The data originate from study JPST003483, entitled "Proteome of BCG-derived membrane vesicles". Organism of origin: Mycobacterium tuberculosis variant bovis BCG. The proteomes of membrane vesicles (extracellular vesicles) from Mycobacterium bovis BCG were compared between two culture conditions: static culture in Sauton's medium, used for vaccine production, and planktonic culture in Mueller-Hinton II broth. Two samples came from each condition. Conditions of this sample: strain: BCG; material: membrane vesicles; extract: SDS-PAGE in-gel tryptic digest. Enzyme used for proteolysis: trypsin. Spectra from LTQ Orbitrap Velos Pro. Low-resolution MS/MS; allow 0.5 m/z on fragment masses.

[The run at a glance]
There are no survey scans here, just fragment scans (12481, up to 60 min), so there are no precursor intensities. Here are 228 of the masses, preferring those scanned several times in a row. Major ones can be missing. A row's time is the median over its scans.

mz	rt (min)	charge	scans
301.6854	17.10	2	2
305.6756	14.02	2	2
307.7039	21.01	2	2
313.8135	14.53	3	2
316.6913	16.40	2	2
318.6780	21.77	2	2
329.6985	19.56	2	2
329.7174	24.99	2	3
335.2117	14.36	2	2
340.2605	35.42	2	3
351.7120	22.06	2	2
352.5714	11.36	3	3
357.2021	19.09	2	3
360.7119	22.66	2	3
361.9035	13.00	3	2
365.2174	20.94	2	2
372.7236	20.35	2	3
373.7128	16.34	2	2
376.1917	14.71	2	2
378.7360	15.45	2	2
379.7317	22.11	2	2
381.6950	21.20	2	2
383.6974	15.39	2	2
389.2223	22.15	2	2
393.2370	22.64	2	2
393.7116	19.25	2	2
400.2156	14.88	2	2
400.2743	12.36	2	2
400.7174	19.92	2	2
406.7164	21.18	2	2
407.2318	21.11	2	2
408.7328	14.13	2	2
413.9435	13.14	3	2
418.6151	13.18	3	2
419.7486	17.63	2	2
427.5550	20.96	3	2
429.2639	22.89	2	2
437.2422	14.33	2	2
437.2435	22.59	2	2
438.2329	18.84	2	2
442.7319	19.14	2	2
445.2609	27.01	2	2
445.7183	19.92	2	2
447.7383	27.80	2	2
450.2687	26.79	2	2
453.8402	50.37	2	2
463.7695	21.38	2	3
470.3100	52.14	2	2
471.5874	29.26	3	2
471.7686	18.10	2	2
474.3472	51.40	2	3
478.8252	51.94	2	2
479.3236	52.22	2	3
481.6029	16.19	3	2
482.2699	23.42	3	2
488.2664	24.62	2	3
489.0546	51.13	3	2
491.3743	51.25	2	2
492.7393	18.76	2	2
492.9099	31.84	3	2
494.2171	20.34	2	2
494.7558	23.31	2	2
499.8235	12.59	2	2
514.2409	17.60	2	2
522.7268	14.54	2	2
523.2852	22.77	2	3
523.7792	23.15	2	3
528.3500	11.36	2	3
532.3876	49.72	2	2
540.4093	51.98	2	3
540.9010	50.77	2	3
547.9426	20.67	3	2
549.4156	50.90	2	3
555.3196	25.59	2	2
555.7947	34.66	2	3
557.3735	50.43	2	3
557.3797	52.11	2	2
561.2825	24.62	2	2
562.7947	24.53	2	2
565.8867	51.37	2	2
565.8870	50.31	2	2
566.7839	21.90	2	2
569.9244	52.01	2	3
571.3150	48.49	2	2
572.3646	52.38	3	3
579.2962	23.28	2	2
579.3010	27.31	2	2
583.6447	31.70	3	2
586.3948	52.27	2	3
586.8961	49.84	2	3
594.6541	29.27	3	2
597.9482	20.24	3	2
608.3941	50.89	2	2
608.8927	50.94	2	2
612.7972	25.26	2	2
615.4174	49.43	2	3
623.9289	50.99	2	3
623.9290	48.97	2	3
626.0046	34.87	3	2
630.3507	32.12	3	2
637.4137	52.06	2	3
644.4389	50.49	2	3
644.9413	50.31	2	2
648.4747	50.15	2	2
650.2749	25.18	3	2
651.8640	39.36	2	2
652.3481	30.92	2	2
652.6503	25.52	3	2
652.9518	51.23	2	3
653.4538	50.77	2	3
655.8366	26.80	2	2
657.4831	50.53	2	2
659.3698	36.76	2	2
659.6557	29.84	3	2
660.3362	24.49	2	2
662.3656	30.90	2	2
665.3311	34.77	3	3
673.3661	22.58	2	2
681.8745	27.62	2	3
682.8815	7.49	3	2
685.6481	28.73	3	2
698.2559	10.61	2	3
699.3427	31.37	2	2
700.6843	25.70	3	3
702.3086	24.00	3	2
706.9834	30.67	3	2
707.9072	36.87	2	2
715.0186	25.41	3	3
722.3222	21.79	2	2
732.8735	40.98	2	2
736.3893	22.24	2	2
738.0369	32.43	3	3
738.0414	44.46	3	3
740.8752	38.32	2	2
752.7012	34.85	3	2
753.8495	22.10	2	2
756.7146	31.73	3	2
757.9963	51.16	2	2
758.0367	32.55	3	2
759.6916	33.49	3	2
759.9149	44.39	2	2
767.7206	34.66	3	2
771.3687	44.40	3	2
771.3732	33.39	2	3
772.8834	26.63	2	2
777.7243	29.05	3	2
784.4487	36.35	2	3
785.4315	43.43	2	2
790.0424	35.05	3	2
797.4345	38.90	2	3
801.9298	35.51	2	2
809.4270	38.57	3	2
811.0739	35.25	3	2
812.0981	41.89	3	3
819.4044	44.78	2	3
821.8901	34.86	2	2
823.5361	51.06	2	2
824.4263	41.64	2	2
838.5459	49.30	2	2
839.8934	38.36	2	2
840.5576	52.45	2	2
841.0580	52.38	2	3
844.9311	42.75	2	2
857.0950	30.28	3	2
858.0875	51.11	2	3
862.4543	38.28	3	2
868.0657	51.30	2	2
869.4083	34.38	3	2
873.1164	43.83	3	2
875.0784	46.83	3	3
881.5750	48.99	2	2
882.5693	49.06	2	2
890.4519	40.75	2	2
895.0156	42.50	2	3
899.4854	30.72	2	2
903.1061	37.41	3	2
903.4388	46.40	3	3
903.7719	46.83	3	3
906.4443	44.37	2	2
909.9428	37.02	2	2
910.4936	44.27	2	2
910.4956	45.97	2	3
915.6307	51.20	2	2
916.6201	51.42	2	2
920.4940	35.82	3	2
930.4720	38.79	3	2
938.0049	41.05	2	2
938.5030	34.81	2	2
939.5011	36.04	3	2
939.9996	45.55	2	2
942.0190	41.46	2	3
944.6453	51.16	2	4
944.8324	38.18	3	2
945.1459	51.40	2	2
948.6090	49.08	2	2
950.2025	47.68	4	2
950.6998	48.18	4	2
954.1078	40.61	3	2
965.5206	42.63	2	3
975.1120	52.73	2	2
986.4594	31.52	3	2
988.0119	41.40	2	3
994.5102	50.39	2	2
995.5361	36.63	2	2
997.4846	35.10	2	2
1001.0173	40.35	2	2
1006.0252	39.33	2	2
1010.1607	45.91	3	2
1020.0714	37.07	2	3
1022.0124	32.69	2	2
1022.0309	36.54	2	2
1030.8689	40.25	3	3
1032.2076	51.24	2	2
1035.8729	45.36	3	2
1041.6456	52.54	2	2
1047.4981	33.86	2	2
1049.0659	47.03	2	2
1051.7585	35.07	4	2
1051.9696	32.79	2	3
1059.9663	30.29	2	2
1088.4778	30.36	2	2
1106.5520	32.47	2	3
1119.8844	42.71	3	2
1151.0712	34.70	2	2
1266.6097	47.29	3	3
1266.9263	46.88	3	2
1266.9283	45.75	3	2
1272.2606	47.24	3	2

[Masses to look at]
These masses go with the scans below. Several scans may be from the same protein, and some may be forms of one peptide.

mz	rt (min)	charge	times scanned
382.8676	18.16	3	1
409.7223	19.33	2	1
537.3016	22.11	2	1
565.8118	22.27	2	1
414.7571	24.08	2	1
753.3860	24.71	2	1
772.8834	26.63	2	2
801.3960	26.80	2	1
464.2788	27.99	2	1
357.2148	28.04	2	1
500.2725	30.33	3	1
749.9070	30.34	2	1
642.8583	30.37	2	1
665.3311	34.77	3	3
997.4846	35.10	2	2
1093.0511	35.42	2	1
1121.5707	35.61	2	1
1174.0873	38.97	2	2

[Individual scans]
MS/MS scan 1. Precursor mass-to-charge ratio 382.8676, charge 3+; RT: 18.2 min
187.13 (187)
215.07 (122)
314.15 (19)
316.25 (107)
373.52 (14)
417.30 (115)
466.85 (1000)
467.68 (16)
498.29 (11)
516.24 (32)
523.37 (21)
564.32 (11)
Fragment annotation:
316.25 → y5++
417.30 → y7++ +SD
466.85 → y8++ +V
523.37 → y9++ +L
215.07 → b2+ +TL
314.15 → b3+ +V
516.24 → b5+ +SD
187.13 → a2+
Suggested sequence: TLVSDQRGDR (near certain, 99%)

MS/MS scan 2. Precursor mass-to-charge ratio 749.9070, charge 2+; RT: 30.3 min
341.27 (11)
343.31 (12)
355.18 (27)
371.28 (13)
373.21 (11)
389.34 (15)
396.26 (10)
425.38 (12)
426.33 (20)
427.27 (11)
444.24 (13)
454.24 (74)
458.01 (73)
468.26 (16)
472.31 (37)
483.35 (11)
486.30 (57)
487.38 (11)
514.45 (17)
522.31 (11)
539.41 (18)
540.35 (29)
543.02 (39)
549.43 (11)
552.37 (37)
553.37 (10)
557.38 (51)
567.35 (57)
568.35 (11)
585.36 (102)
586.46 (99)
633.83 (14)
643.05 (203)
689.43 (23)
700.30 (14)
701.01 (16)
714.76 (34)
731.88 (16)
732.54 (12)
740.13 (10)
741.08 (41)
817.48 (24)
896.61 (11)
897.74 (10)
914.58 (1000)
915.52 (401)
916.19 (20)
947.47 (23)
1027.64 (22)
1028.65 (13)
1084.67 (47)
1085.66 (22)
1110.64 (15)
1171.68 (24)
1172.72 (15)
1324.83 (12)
Fragment annotation:
389.34 → y3+ +TLR
552.37 → y4+ +Y
689.43 → y5+ +H
817.48 → y7+ +AG
914.58 → y8+ +P
458.01 → y8++
1027.64 → y9+ +L
1084.67 → y10+ +G
543.02 → y10++
1171.68 → y11+ +S
643.05 → y12++ +L
472.31 → b5+
585.36 → b6+ +L
947.47 → b10+
1110.64 → b11+ +Y
454.24 → b5-H2O+
567.35 → b6-H2O+
557.38 → a6+
741.08 → p-H2O++
553.37 → y4+ isotope
568.35 → b6-H2O+ isotope
915.52 → y8+ isotope
1028.65 → y9+ isotope
1085.66 → y10+ isotope
1172.72 → y11+ isotope
Suggested sequence: VDLSGLPAGHYTLR (near certain, 99%)

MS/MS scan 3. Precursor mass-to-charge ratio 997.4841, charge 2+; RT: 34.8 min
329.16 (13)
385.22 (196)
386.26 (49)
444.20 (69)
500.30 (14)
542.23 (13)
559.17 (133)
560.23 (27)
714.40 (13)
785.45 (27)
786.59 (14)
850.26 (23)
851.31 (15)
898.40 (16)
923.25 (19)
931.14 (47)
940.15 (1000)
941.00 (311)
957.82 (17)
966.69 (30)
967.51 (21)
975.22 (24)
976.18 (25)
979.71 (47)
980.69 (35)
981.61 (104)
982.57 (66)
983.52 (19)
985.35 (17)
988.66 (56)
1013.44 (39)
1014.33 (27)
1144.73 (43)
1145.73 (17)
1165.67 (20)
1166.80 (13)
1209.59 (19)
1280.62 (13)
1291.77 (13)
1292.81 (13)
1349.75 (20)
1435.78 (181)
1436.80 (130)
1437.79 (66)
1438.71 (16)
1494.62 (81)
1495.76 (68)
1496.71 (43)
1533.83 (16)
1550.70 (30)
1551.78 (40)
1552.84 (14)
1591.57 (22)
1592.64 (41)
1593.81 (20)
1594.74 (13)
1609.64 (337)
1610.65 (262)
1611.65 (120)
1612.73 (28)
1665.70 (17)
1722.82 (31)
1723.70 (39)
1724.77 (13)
Fragment annotation:
385.22 → y3+ +IPR
500.30 → y4+ +D
714.40 → y6+ +TL
785.45 → y7+ +A
981.61 → y9+ +PV
1144.73 → y10+ +Y
1435.78 → y13+ +SGF
1550.70 → y14+ +D
940.15 → y17++ +GRD
444.20 → b4+
559.17 → b5+ +D
850.26 → b8+ +SGF
1013.44 → b9+ +Y
1280.62 → b12+ +PVA
1494.62 → b14+ +TL
1609.64 → b15+ +D
1722.82 → b16+ +I
931.14 → y17-H2O++
1591.57 → b15-H2O+
1592.64 → b15-NH3+
988.66 → p-H2O++
386.26 → y3+ isotope
560.23 → b5+ isotope
786.59 → y7+ isotope
851.31 → b8+ isotope
982.57 → y9+ isotope
1014.33 → b9+ isotope
1145.73 → y10+ isotope
1436.80 → y13+ isotope
1495.76 → b14+ isotope
1593.81 → b15-NH3+ isotope
1610.65 → b15+ isotope
1723.70 → b16+ isotope
Suggested sequence: DGRDDSGFYPVATLDIPR (near certain, 99%)

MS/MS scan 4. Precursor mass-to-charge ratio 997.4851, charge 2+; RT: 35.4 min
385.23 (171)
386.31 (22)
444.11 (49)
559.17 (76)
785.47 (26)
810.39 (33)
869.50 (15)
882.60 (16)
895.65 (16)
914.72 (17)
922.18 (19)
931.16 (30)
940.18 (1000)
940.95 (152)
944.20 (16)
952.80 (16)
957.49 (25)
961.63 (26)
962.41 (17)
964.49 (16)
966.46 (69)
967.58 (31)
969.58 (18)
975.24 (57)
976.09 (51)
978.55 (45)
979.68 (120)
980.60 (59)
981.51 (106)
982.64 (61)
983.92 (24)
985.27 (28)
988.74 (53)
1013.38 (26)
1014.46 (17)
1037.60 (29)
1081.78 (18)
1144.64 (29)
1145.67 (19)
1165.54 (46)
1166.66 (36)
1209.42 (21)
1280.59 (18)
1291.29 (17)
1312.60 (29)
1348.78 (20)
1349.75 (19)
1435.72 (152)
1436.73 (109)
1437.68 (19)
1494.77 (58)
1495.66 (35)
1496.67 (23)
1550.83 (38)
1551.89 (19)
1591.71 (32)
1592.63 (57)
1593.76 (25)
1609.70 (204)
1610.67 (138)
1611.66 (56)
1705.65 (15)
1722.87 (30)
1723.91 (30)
The same precursor as scan 3. Shared peaks include that scan's b16+, y3+, y7+, y9+, y10+, y13+, y14+ and y17++.
Fragment annotation:
385.23 → y3+ +IPR
785.47 → y7+
981.51 → y9+ +PV
1144.64 → y10+ +Y
1435.72 → y13+ +SGF
1550.83 → y14+ +D
940.18 → y17++ +GRD
444.11 → b4+
559.17 → b5+ +D
1013.38 → b9+
1209.42 → b11+ +PV
1280.59 → b12+ +A
1494.77 → b14+ +TL
1609.70 → b15+ +D
1722.87 → b16+ +I
1591.71 → b15-H2O+
1592.63 → b15-NH3+
386.31 → y3+ isotope
982.64 → y9+ isotope
1014.46 → b9+ isotope
1145.67 → y10+ isotope
1436.73 → y13+ isotope
1495.66 → b14+ isotope
1551.89 → y14+ isotope
1593.76 → b15-NH3+ isotope
1610.67 → b15+ isotope
1723.91 → b16+ isotope
Suggested sequence: DGRDDSGFYPVATLDIPR (near certain, 99%)

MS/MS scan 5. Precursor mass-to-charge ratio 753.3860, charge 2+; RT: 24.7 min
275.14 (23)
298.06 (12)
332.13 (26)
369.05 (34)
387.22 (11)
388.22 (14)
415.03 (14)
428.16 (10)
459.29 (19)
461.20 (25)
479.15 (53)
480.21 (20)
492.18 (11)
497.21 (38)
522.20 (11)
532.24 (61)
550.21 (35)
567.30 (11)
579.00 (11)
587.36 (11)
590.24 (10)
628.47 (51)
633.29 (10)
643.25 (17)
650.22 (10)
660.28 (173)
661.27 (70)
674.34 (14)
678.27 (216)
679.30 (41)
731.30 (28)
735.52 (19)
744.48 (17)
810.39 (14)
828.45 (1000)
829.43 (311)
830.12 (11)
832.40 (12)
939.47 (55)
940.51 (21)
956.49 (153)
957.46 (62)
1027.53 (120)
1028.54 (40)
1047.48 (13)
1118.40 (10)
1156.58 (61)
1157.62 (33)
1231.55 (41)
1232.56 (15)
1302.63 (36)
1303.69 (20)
Fragment annotation:
275.14 → y3+ +AGK
388.22 → y4+ +L
459.29 → y5+ +A
587.36 → y6+ +Q
731.30 → y8+ +GS
828.45 → y9+ +P
956.49 → y10+ +Q
1027.53 → y11+ +A
1156.58 → y12+ +E
628.47 → y13++ +V
479.15 → b4+
550.21 → b5+ +A
678.27 → b6+ +Q
832.40 → b8+ +PG
1047.48 → b10+ +SQ
1231.55 → b12+ +AL
1302.63 → b13+ +A
939.47 → y10-NH3+
332.13 → b3-H2O+
461.20 → b4-H2O+
532.24 → b5-H2O+
660.28 → b6-H2O+
480.21 → b4+ isotope
679.30 → b6+ isotope
829.43 → y9+ isotope
940.51 → y10-NH3+ isotope
957.46 → y10+ isotope
1028.54 → y11+ isotope
1157.62 → y12+ isotope
1232.56 → b12+ isotope
1303.69 → b13+ isotope
Suggested sequence: YSVEAQPGSQALAGK (near certain, 99%)

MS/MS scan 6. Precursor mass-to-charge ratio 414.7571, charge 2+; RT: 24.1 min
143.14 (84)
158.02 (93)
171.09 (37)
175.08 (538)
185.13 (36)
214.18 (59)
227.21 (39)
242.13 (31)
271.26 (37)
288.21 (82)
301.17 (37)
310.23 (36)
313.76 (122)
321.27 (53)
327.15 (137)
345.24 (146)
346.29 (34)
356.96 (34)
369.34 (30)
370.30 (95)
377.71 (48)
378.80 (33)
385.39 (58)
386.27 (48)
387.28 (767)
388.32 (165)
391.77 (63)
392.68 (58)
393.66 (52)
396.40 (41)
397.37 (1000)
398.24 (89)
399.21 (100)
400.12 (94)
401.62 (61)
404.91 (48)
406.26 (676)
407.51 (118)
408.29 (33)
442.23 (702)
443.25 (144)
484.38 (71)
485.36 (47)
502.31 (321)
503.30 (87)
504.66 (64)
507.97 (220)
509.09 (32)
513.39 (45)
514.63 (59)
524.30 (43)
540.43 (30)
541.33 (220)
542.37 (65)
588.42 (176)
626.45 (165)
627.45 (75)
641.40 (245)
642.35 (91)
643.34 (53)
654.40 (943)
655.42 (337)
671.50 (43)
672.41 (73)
Fragment annotation:
175.08 → y1+ +R
288.21 → y2+ +I
387.28 → y3+ +V
502.31 → y4+ +D
171.09 → b2+ +GL
327.15 → b3+ +R
442.23 → b4+ +D
541.33 → b5+ +V
654.40 → b6+ +I
158.02 → y1-NH3+
369.34 → y3-H2O+
370.30 → y3-NH3+
484.38 → y4-H2O+
641.40 → y5-NH3+
310.23 → b3-NH3+
524.30 → b5-NH3+
143.14 → a2+
626.45 → a6+
388.32 → y3+ isotope
443.25 → b4+ isotope
503.30 → y4+ isotope
542.37 → b5+ isotope
642.35 → y5-NH3+ isotope
655.42 → b6+ isotope
Suggested sequence: GLRDVIR (very likely, 90%)

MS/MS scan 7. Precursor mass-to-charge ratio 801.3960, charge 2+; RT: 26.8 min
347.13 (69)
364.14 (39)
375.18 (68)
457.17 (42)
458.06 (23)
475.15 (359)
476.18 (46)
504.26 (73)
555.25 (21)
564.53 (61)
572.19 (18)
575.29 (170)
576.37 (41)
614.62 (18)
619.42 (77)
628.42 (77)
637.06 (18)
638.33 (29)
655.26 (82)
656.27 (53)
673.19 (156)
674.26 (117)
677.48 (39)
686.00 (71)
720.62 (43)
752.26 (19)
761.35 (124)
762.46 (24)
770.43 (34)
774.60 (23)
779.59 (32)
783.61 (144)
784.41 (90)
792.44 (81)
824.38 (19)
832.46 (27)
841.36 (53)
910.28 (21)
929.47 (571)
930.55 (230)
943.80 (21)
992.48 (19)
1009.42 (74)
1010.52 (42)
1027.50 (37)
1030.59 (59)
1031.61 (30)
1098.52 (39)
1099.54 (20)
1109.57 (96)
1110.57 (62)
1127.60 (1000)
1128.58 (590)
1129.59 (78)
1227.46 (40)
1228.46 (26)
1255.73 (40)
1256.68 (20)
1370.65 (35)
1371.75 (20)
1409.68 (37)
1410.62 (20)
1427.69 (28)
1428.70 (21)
Fragment annotation:
375.18 → y3+ +TVR
504.26 → y4+ +E
575.29 → y5+ +A
761.35 → y7+ +SV
832.46 → y8+ +A
929.47 → y9+ +P
1030.59 → y10+ +T
1127.60 → y11+ +P
1255.73 → y12+ +Q
628.42 → y12++
1370.65 → y13+ +D
686.00 → y13++
347.13 → b3+ +[Carbamidomethyl]-SSD
475.15 → b4+ +Q
572.19 → b5+ +P
673.19 → b6+ +T
770.43 → b7+ +P
841.36 → b8+ +A
1027.50 → b10+ +SV
1098.52 → b11+ +A
1227.46 → b12+ +E
1427.69 → b14+ +TV
1109.57 → y11-H2O+
457.17 → b4-H2O+
655.26 → b6-H2O+
752.26 → b7-H2O+
824.38 → b8-NH3+
910.28 → b9-H2O+
1009.42 → b10-H2O+
1409.68 → b14-H2O+
792.44 → p-H2O++
476.18 → b4+ isotope
576.37 → y5+ isotope
762.46 → y7+ isotope
930.55 → y9+ isotope
1031.61 → y10+ isotope
1099.54 → b11+ isotope
1128.58 → y11+ isotope
1228.46 → b12+ isotope
1256.68 → y12+ isotope
1371.75 → y13+ isotope
1428.70 → b14+ isotope
Suggested sequence: [Carbamidomethyl]-SSDQPTPASVAETVR (likely, 70%)

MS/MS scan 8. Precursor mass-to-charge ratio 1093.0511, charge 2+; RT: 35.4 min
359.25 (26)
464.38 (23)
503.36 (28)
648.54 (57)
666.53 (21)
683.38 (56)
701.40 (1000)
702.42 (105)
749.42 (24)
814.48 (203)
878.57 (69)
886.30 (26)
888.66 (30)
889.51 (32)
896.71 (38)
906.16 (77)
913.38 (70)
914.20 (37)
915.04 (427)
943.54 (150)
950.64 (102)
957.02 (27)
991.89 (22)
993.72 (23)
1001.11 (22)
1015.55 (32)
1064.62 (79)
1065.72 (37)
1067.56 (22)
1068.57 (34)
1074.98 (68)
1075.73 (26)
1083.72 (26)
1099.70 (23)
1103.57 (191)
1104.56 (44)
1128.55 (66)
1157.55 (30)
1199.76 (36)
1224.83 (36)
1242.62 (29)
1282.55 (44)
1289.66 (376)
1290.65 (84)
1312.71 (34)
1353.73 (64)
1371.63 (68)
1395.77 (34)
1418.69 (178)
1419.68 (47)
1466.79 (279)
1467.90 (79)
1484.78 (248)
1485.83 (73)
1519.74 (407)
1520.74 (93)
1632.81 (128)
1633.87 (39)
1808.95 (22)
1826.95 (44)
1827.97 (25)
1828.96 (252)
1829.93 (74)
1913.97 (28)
Fragment annotation:
359.25 → y3+ +SPR
503.36 → y5+ +GS
701.40 → y7+ +PT
814.48 → y8+ +L
943.54 → y9+ +E
1103.57 → y10+ +C[Carbamidomethyl]
1289.66 → y11+ +W
1418.69 → y12+ +E
1519.74 → y13+ +T
1632.81 → y14+ +I
1828.96 → y16+ +PV
915.04 → y16++
950.64 → y17++ +A
1001.11 → y18++ +T
666.53 → b7+
1242.62 → b11+
1371.63 → b12+ +E
1484.78 → b13+ +L
1826.95 → b17+
1913.97 → b18+ +S
683.38 → y7-H2O+
648.54 → b7-H2O+
749.42 → b8-H2O+
878.57 → b9-H2O+
1064.62 → b10-H2O+
1353.73 → b12-H2O+
1466.79 → b13-H2O+
1808.95 → b17-H2O+
702.42 → y7+ isotope
1065.72 → b10-H2O+ isotope
1104.56 → y10+ isotope
1290.65 → y11+ isotope
1419.68 → y12+ isotope
1467.90 → b13-H2O+ isotope
1485.83 → b13+ isotope
1520.74 → y13+ isotope
1633.87 → y14+ isotope
1827.97 → b17+ isotope
1829.93 → y16+ isotope
Suggested sequence: LATAPVITEWC[Carbamidomethyl]ELPTGSSPR (near certain, 99%)

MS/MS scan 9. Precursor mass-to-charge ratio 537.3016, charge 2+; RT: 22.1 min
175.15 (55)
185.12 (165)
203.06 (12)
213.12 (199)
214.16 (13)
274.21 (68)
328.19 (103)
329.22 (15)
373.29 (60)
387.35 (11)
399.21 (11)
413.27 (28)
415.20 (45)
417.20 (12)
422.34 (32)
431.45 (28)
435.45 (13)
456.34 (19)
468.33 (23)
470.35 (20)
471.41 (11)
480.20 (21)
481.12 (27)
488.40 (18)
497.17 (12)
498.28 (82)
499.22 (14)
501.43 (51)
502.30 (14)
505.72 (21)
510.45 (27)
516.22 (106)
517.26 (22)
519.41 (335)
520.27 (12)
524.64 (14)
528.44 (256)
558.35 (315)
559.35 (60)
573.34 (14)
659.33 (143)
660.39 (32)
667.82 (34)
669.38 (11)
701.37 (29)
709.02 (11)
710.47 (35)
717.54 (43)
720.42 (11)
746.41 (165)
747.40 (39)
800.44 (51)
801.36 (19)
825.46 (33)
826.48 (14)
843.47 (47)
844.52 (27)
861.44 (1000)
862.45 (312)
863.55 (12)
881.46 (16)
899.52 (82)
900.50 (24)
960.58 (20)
Fragment annotation:
175.15 → y1+ +R
274.21 → y2+ +V
373.29 → y3+ +V
501.43 → y4+ +Q
558.35 → y5+ +G
659.33 → y6+ +T
746.41 → y7+ +S
861.44 → y8+ +D
431.45 → y8++
213.12 → b2+ +LV
328.19 → b3+ +D
415.20 → b4+ +S
516.22 → b5+ +T
573.34 → b6+ +G
701.37 → b7+ +Q
800.44 → b8+ +V
899.52 → b9+ +V
843.47 → y8-H2O+
498.28 → b5-H2O+
185.12 → a2+
528.44 → p-H2O++
499.22 → b5-H2O+ isotope
502.30 → y4+ isotope
517.26 → b5+ isotope
559.35 → y5+ isotope
660.39 → y6+ isotope
747.40 → y7+ isotope
801.36 → b8+ isotope
862.45 → y8+ isotope
900.50 → b9+ isotope
Suggested sequence: LVDSTGQVVR (near certain, 99%)

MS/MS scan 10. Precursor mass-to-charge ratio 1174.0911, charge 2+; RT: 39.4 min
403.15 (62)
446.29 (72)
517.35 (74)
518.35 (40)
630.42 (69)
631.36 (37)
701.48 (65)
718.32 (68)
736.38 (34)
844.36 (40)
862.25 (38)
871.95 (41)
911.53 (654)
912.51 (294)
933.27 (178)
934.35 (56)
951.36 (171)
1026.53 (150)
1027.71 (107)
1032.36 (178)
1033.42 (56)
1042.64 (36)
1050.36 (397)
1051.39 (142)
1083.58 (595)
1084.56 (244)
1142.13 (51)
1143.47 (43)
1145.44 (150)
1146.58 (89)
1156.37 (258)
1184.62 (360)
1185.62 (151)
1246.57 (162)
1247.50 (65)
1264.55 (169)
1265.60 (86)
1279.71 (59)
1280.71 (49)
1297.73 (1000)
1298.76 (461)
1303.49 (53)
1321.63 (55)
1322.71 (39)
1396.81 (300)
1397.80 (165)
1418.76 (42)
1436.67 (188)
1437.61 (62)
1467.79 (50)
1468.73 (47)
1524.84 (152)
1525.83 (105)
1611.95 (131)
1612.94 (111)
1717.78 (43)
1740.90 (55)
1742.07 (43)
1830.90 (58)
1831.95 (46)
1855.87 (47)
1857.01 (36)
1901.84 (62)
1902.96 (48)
Fragment annotation:
446.29 → y4+
517.35 → y5+ +A
630.42 → y6+ +L
701.48 → y7+ +A
911.53 → y9+ +PL
1026.53 → y10+ +D
1083.58 → y11+ +G
1184.62 → y12+ +T
1297.73 → y13+ +L
1396.81 → y14+ +V
1467.79 → y15+ +A
1524.84 → y16+ +G
1611.95 → y17+ +S
1740.90 → y18+ +E
1855.87 → y19+ +D
736.38 → b6+
951.36 → b9+ +SGA
1050.36 → b10+ +V
1264.55 → b12+ +LT
1321.63 → b13+ +G
1436.67 → b14+ +D
1717.78 → b17+ +PLA
1830.90 → b18+ +L
1901.84 → b19+ +A
1279.71 → y13-H2O+
403.15 → b3-H2O+
718.32 → b6-H2O+
862.25 → b8-H2O+
933.27 → b9-H2O+
1032.36 → b10-H2O+
1145.44 → b11-H2O+
1246.57 → b12-H2O+
1303.49 → b13-H2O+
631.36 → y6+ isotope
912.51 → y9+ isotope
1027.71 → y10+ isotope
1051.39 → b10+ isotope
1084.56 → y11+ isotope
1146.58 → b11-H2O+ isotope
1185.62 → y12+ isotope
1265.60 → b12+ isotope
1298.76 → y13+ isotope
1322.71 → b13+ isotope
1397.80 → y14+ isotope
1437.61 → b14+ isotope
1468.73 → y15+ isotope
1525.83 → y16+ isotope
1612.94 → y17+ isotope
1742.07 → y18+ isotope
1831.95 → b18+ isotope
1857.01 → y19+ isotope
1902.96 → b19+ isotope
Suggested sequence: EYQADESGAVLTGDPLALASALR (near certain, 99%)

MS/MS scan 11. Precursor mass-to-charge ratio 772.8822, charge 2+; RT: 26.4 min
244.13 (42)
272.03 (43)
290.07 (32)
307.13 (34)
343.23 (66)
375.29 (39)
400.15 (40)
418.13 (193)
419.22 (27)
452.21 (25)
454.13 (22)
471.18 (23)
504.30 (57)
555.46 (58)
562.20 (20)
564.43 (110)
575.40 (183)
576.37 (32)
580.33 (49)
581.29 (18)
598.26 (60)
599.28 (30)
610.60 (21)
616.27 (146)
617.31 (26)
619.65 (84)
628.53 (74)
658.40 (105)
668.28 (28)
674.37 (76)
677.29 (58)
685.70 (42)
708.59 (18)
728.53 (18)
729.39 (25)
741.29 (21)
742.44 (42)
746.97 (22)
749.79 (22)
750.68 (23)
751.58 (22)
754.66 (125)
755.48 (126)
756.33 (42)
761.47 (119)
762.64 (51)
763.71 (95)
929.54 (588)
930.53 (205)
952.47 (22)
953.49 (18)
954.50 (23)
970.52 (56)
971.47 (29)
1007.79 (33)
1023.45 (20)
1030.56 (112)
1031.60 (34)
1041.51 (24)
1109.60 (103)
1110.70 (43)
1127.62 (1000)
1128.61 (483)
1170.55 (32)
Fragment annotation:
375.29 → y3+ +TVR
504.30 → y4+ +E
575.40 → y5+ +A
674.37 → y6+ +V
761.47 → y7+ +S
929.54 → y9+ +PA
1030.56 → y10+ +T
1127.62 → y11+ +P
564.43 → y11++
729.39 → y14++ +SDQ
290.07 → b3+ +SSD
418.13 → b4+ +Q
616.27 → b6+ +PT
970.52 → b10+
1041.51 → b11+ +A
1170.55 → b12+ +E
1109.60 → y11-H2O+
272.03 → b3-H2O+
400.15 → b4-H2O+
598.26 → b6-H2O+
952.47 → b10-H2O+
1023.45 → b11-H2O+
763.71 → p-H2O++
419.22 → b4+ isotope
576.37 → y5+ isotope
617.31 → b6+ isotope
762.64 → y7+ isotope
930.53 → y9+ isotope
971.47 → b10+ isotope
1031.60 → y10+ isotope
1110.70 → y11-H2O+ isotope
1128.61 → y11+ isotope
Suggested sequence: SSDQPTPASVAETVR (near certain, 99%)

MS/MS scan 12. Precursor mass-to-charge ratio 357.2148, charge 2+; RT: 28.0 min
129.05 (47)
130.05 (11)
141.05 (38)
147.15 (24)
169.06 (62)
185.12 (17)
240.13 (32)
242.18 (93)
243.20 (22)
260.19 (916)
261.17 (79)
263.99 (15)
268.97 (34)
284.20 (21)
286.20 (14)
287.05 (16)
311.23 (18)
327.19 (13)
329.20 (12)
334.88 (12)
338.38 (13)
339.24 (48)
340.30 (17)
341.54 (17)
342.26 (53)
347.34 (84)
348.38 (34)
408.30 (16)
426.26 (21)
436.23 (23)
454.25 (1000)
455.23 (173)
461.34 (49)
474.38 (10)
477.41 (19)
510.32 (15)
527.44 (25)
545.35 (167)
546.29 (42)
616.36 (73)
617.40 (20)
Fragment annotation:
147.15 → y1+ +K
260.19 → y2+ +L
545.35 → y5+ +AVD
616.36 → y6+ +A
169.06 → b2+ +PA
240.13 → b3+ +A
339.24 → b4+ +V
454.25 → b5+ +D
129.05 → y1-H2O+
242.18 → y2-H2O+
436.23 → b5-H2O+
141.05 → a2+
426.26 → a5+
455.23 → b5+ isotope
546.29 → y5+ isotope
617.40 → y6+ isotope
Suggested sequence: PAAVDLK (near certain, 99%)

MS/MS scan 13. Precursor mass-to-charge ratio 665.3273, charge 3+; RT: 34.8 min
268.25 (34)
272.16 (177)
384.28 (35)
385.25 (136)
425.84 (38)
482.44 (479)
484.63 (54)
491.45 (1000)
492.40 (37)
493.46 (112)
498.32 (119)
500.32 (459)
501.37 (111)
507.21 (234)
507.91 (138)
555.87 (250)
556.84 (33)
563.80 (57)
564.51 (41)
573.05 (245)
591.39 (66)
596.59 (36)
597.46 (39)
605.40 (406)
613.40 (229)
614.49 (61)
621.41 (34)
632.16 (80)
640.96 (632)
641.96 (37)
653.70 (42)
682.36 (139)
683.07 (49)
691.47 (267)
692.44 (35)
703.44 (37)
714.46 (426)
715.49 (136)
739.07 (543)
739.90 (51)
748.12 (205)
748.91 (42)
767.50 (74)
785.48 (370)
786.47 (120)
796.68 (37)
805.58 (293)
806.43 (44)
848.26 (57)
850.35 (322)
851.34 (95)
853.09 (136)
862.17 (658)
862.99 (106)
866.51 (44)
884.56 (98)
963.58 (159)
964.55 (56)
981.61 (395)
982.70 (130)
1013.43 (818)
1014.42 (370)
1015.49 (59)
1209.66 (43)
The same neutral mass as scan 4, in a different charge state. The peaks in common include scan 4's b9+, b11+, y3+, y7+ and y9+.
Fragment annotation:
272.16 → y2+ +PR
385.25 → y3+ +I
500.32 → y4+ +D
613.40 → y5+ +L
714.46 → y6+ +T
785.48 → y7+ +A
884.56 → y8+ +V
981.61 → y9+ +P
491.45 → y9++
573.05 → y10++ +Y
703.44 → b7+
850.35 → b8+ +F
425.84 → b8++
1013.43 → b9+ +Y
507.21 → b9++
555.87 → b10++ +P
1209.66 → b11+ +V
605.40 → b11++
640.96 → b12++ +A
691.47 → b13++ +T
748.12 → b14++ +L
805.58 → b15++ +D
862.17 → b16++ +I
866.51 → y8-H2O+
963.58 → y9-H2O+
563.80 → y10-H2O++
498.32 → b9-H2O++
682.36 → b13-H2O++
739.07 → b14-H2O++
853.09 → b16-H2O++
501.37 → y4+ isotope
614.49 → y5+ isotope
715.49 → y6+ isotope
786.47 → y7+ isotope
851.34 → b8+ isotope
982.70 → y9+ isotope
1014.42 → b9+ isotope
Suggested sequence: DGRDDSGFYPVATLDIPR (near certain, 99%)

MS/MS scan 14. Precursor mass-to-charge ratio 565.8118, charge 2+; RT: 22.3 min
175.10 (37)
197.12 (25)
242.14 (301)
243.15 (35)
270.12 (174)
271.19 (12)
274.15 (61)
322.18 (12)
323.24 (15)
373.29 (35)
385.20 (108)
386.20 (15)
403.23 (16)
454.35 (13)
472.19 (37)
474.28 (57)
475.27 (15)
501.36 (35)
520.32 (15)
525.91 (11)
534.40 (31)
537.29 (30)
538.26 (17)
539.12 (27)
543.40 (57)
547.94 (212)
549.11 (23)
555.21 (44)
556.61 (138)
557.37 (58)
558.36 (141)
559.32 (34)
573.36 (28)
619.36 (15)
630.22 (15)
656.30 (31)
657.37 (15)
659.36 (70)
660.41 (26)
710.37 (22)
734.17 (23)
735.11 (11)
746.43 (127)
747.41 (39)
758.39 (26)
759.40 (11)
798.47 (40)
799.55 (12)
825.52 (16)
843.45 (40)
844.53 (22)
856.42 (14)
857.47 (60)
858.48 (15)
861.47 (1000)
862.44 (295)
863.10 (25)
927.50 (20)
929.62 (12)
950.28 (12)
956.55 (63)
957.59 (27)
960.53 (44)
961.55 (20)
Compared with scan 9, the neutral mass is about 57.02 Da heavier. Shared peaks include scan 9's y1+, y2+, y3+, y4+, y5+, y6+, y7+ and y8+. Moved by the same mass: that scan's b2+ to 270.12, b3+ to 385.20, b4+ to 472.19, b5+ to 573.36, b7+ to 758.39.
Fragment annotation:
175.10 → y1+ +R
274.15 → y2+ +V
373.29 → y3+ +V
501.36 → y4+ +Q
558.36 → y5+ +G
659.36 → y6+ +T
746.43 → y7+ +S
861.47 → y8+ +D
960.53 → y9+ +V
270.12 → b2+ +[Carbamidomethyl]-LV
385.20 → b3+ +D
472.19 → b4+ +S
573.36 → b5+ +T
758.39 → b7+ +GQ
857.47 → b8+ +V
956.55 → b9+ +V
843.45 → y8-H2O+
555.21 → b5-H2O+
242.14 → a2+
556.61 → p-H2O++
386.20 → b3+ isotope
559.32 → y5+ isotope
660.41 → y6+ isotope
747.41 → y7+ isotope
759.40 → b7+ isotope
858.48 → b8+ isotope
862.44 → y8+ isotope
957.59 → b9+ isotope
961.55 → y9+ isotope
Suggested sequence: [Carbamidomethyl]-LVDSTGQVVR (very likely, 85%)

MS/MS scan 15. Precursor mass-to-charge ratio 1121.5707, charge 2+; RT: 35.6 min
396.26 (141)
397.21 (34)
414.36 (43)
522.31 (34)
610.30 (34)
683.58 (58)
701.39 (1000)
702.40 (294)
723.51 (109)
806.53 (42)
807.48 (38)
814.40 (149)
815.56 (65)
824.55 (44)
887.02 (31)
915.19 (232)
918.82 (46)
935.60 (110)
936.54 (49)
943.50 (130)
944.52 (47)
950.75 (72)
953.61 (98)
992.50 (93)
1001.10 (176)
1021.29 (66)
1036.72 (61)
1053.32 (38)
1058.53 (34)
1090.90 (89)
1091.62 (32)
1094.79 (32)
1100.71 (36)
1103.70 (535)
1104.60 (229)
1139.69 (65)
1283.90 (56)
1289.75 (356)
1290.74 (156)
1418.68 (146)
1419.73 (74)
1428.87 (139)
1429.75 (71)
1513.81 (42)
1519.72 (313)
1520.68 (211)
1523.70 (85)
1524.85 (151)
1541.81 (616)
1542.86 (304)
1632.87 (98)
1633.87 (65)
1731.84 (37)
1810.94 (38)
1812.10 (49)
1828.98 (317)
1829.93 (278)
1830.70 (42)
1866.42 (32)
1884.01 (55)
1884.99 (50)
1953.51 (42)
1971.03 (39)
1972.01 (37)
Relative to scan 8, this peptide measures about 57.04 Da heavier. Recurring here: scan 8's y11+, y12+, y13+, y14+, y16+, y16++, y17++ and y18++. Moved by the same mass: scan 8's b7+ to 723.51, b12+ to 1428.87, b13+ to 1541.81, b17+ to 1884.01, b18+ to 1971.03.
Fragment annotation:
701.39 → y7+
814.40 → y8+ +L
943.50 → y9+ +E
1103.70 → y10+ +C[Carbamidomethyl]
1289.75 → y11+ +W
1418.68 → y12+ +E
1519.72 → y13+ +T
1632.87 → y14+ +I
1731.84 → y15+ +V
1828.98 → y16+ +P
915.19 → y16++
950.75 → y17++ +A
1001.10 → y18++ +T
1036.72 → y19++ +A
414.36 → b4+
610.30 → b6+ +PV
723.51 → b7+ +I
824.55 → b8+ +T
953.61 → b9+ +E
1139.69 → b10+ +W
1428.87 → b12+ +C[Carbamidomethyl]E
1541.81 → b13+ +L
1884.01 → b17+
1971.03 → b18+ +S
1810.94 → y16-H2O+
396.26 → b4-H2O+
806.53 → b8-H2O+
935.60 → b9-H2O+
1523.70 → b13-H2O+
1524.85 → b13-NH3+
1513.81 → a13+
397.21 → b4-H2O+ isotope
702.40 → y7+ isotope
815.56 → y8+ isotope
944.52 → y9+ isotope
1104.60 → y10+ isotope
1290.74 → y11+ isotope
1419.73 → y12+ isotope
1429.75 → b12+ isotope
1520.68 → y13+ isotope
1542.86 → b13+ isotope
1633.87 → y14+ isotope
1829.93 → y16+ isotope
1884.99 → b17+ isotope
1972.01 → b18+ isotope
Suggested sequence: [Carbamidomethyl]-LATAPVITEWC[Carbamidomethyl]ELPTGSSPR (very likely, 85%)

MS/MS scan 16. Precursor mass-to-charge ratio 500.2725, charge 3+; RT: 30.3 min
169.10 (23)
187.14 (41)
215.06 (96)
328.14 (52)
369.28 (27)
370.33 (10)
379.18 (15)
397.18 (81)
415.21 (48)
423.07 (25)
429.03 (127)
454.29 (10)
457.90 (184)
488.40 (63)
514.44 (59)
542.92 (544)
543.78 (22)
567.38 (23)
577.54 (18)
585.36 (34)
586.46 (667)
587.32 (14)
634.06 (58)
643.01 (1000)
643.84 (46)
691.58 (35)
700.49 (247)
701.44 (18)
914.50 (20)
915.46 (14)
The same neutral mass as scan 2, at another charge and at about the same time. The peaks in common include that scan's b6+, y8+, y8++, y10++ and y12++.
Fragment annotation:
914.50 → y8+
457.90 → y8++
514.44 → y9++ +L
542.92 → y10++ +G
586.46 → y11++ +S
643.01 → y12++ +L
429.03 → y12+++
700.49 → y13++ +D
215.06 → b2+ +VD
328.14 → b3+ +L
415.21 → b4+ +S
585.36 → b6+ +GL
634.06 → y12-H2O++
691.58 → y13-H2O++
397.18 → b4-H2O+
567.38 → b6-H2O+
187.14 → a2+
915.46 → y8+ isotope
Suggested sequence: VDLSGLPAGHYTLR (very likely, 90%)

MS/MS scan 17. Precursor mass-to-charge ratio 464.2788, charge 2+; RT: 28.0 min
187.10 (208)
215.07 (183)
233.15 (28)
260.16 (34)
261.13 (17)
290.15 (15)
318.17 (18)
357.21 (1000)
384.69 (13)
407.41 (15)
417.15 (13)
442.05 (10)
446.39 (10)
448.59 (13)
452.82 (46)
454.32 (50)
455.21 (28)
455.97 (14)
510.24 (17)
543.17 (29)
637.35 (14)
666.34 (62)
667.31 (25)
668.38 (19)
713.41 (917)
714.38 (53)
Fragment annotation:
260.16 → y2+ +LK
713.41 → y7+
357.21 → y7++
215.07 → b2+ +TL
454.32 → b5+ +PAA
187.10 → a2+
714.38 → y7+ isotope
Suggested sequence: TLPAAVDLK (very likely, 90%)

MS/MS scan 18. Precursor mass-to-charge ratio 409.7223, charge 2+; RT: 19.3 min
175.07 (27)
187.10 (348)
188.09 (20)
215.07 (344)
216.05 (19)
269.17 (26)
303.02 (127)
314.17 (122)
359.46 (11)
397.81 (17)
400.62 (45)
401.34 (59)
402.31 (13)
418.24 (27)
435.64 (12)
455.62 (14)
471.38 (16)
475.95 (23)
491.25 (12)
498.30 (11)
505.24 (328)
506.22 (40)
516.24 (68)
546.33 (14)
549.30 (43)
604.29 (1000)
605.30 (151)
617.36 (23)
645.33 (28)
Relative to scan 1, this peptide measures about 328.15 Da lighter. Recurring here: scan 1's b2+, b3+ and b5+.
Fragment annotation:
175.07 → y1+ +R
303.02 → y2+ +Q
418.24 → y3+ +D
505.24 → y4+ +S
604.29 → y5+ +V
215.07 → b2+ +TL
314.17 → b3+ +V
516.24 → b5+ +SD
187.10 → a2+
400.62 → p-H2O++
506.22 → y4+ isotope
605.30 → y5+ isotope
Suggested sequence: TLVSDQR (near certain, 99%)

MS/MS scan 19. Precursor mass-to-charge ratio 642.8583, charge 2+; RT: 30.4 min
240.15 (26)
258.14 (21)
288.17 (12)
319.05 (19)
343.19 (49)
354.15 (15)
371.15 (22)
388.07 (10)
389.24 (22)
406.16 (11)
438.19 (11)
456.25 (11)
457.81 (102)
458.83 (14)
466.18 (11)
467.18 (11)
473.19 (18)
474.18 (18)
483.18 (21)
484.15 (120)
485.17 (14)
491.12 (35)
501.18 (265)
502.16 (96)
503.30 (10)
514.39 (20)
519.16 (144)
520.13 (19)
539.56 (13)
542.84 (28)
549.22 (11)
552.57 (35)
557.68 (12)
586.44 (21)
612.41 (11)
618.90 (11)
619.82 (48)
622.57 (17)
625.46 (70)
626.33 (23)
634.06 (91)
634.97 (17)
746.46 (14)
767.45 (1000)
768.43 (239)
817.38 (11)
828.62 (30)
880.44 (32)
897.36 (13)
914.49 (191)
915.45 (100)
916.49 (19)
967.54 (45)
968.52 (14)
Relative to scan 16, the neutral mass is about 214.09 Da lighter. Shared peaks include that scan's y8+, y8++, y9++, y10++ and y11++.
Fragment annotation:
389.24 → y3+ +TLR
914.49 → y8+
457.81 → y8++
514.39 → y9++ +L
542.84 → y10++ +G
586.44 → y11++ +S
258.14 → b3+ +LSG
240.15 → b3-H2O+
343.19 → a4+
634.06 → p-H2O++
915.45 → y8+ isotope
Suggested sequence: LSGLPAGHYTLR (very likely, 90%)

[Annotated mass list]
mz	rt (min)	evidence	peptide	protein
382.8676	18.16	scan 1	TLVSDQRGDR	Putative secreted protein (A0A045K965)
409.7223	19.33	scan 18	TLVSDQR	Putative secreted protein (A0A045K965)
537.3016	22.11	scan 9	LVDSTGQVVR	Putative secreted protein (A0A045K965)
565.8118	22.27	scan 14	[Carbamidomethyl]-LVDSTGQVVR	Putative secreted protein (A0A045K965)
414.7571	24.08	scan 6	GLRDVIR	Putative secreted protein (A0A045K965)
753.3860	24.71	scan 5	YSVEAQPGSQALAGK	Putative secreted protein (A0A045K965)
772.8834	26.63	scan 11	SSDQPTPASVAETVR	Putative secreted protein (A0A045K965)
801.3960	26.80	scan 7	[Carbamidomethyl]-SSDQPTPASVAETVR (uncertain)	Putative secreted protein (A0A045K965), if the peptide is right
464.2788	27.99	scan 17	TLPAAVDLK	Putative secreted protein (A0A045K965)
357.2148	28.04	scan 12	PAAVDLK	Putative secreted protein (A0A045K965)
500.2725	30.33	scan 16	VDLSGLPAGHYTLR	Putative secreted protein (A0A045K965)
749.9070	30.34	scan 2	VDLSGLPAGHYTLR	Putative secreted protein (A0A045K965)
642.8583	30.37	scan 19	LSGLPAGHYTLR	Putative secreted protein (A0A045K965)
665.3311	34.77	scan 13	DGRDDSGFYPVATLDIPR	Putative secreted protein (A0A045K965)
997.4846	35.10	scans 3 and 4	DGRDDSGFYPVATLDIPR	Putative secreted protein (A0A045K965)
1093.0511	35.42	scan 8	LATAPVITEWC[Carbamidomethyl]ELPTGSSPR	Putative secreted protein (A0A045K965)
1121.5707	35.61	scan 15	[Carbamidomethyl]-LATAPVITEWC[Carbamidomethyl]ELPTGSSPR	Putative secreted protein (A0A045K965)
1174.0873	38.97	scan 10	EYQADESGAVLTGDPLALASALR	htpX

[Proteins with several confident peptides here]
- Scans 1, 2, 3, 4, 5, 6, 8, 9, 11, 12, 13, 14, 15, 16, 17, 18 and 19: 12 peptides of Putative secreted protein (DSJ38_18125, A0A045K965). These scans cover residues 348-367, 373-379, 418-432, 458-515 and 541-558 of its 567 residues. Scan 7 may belong here too.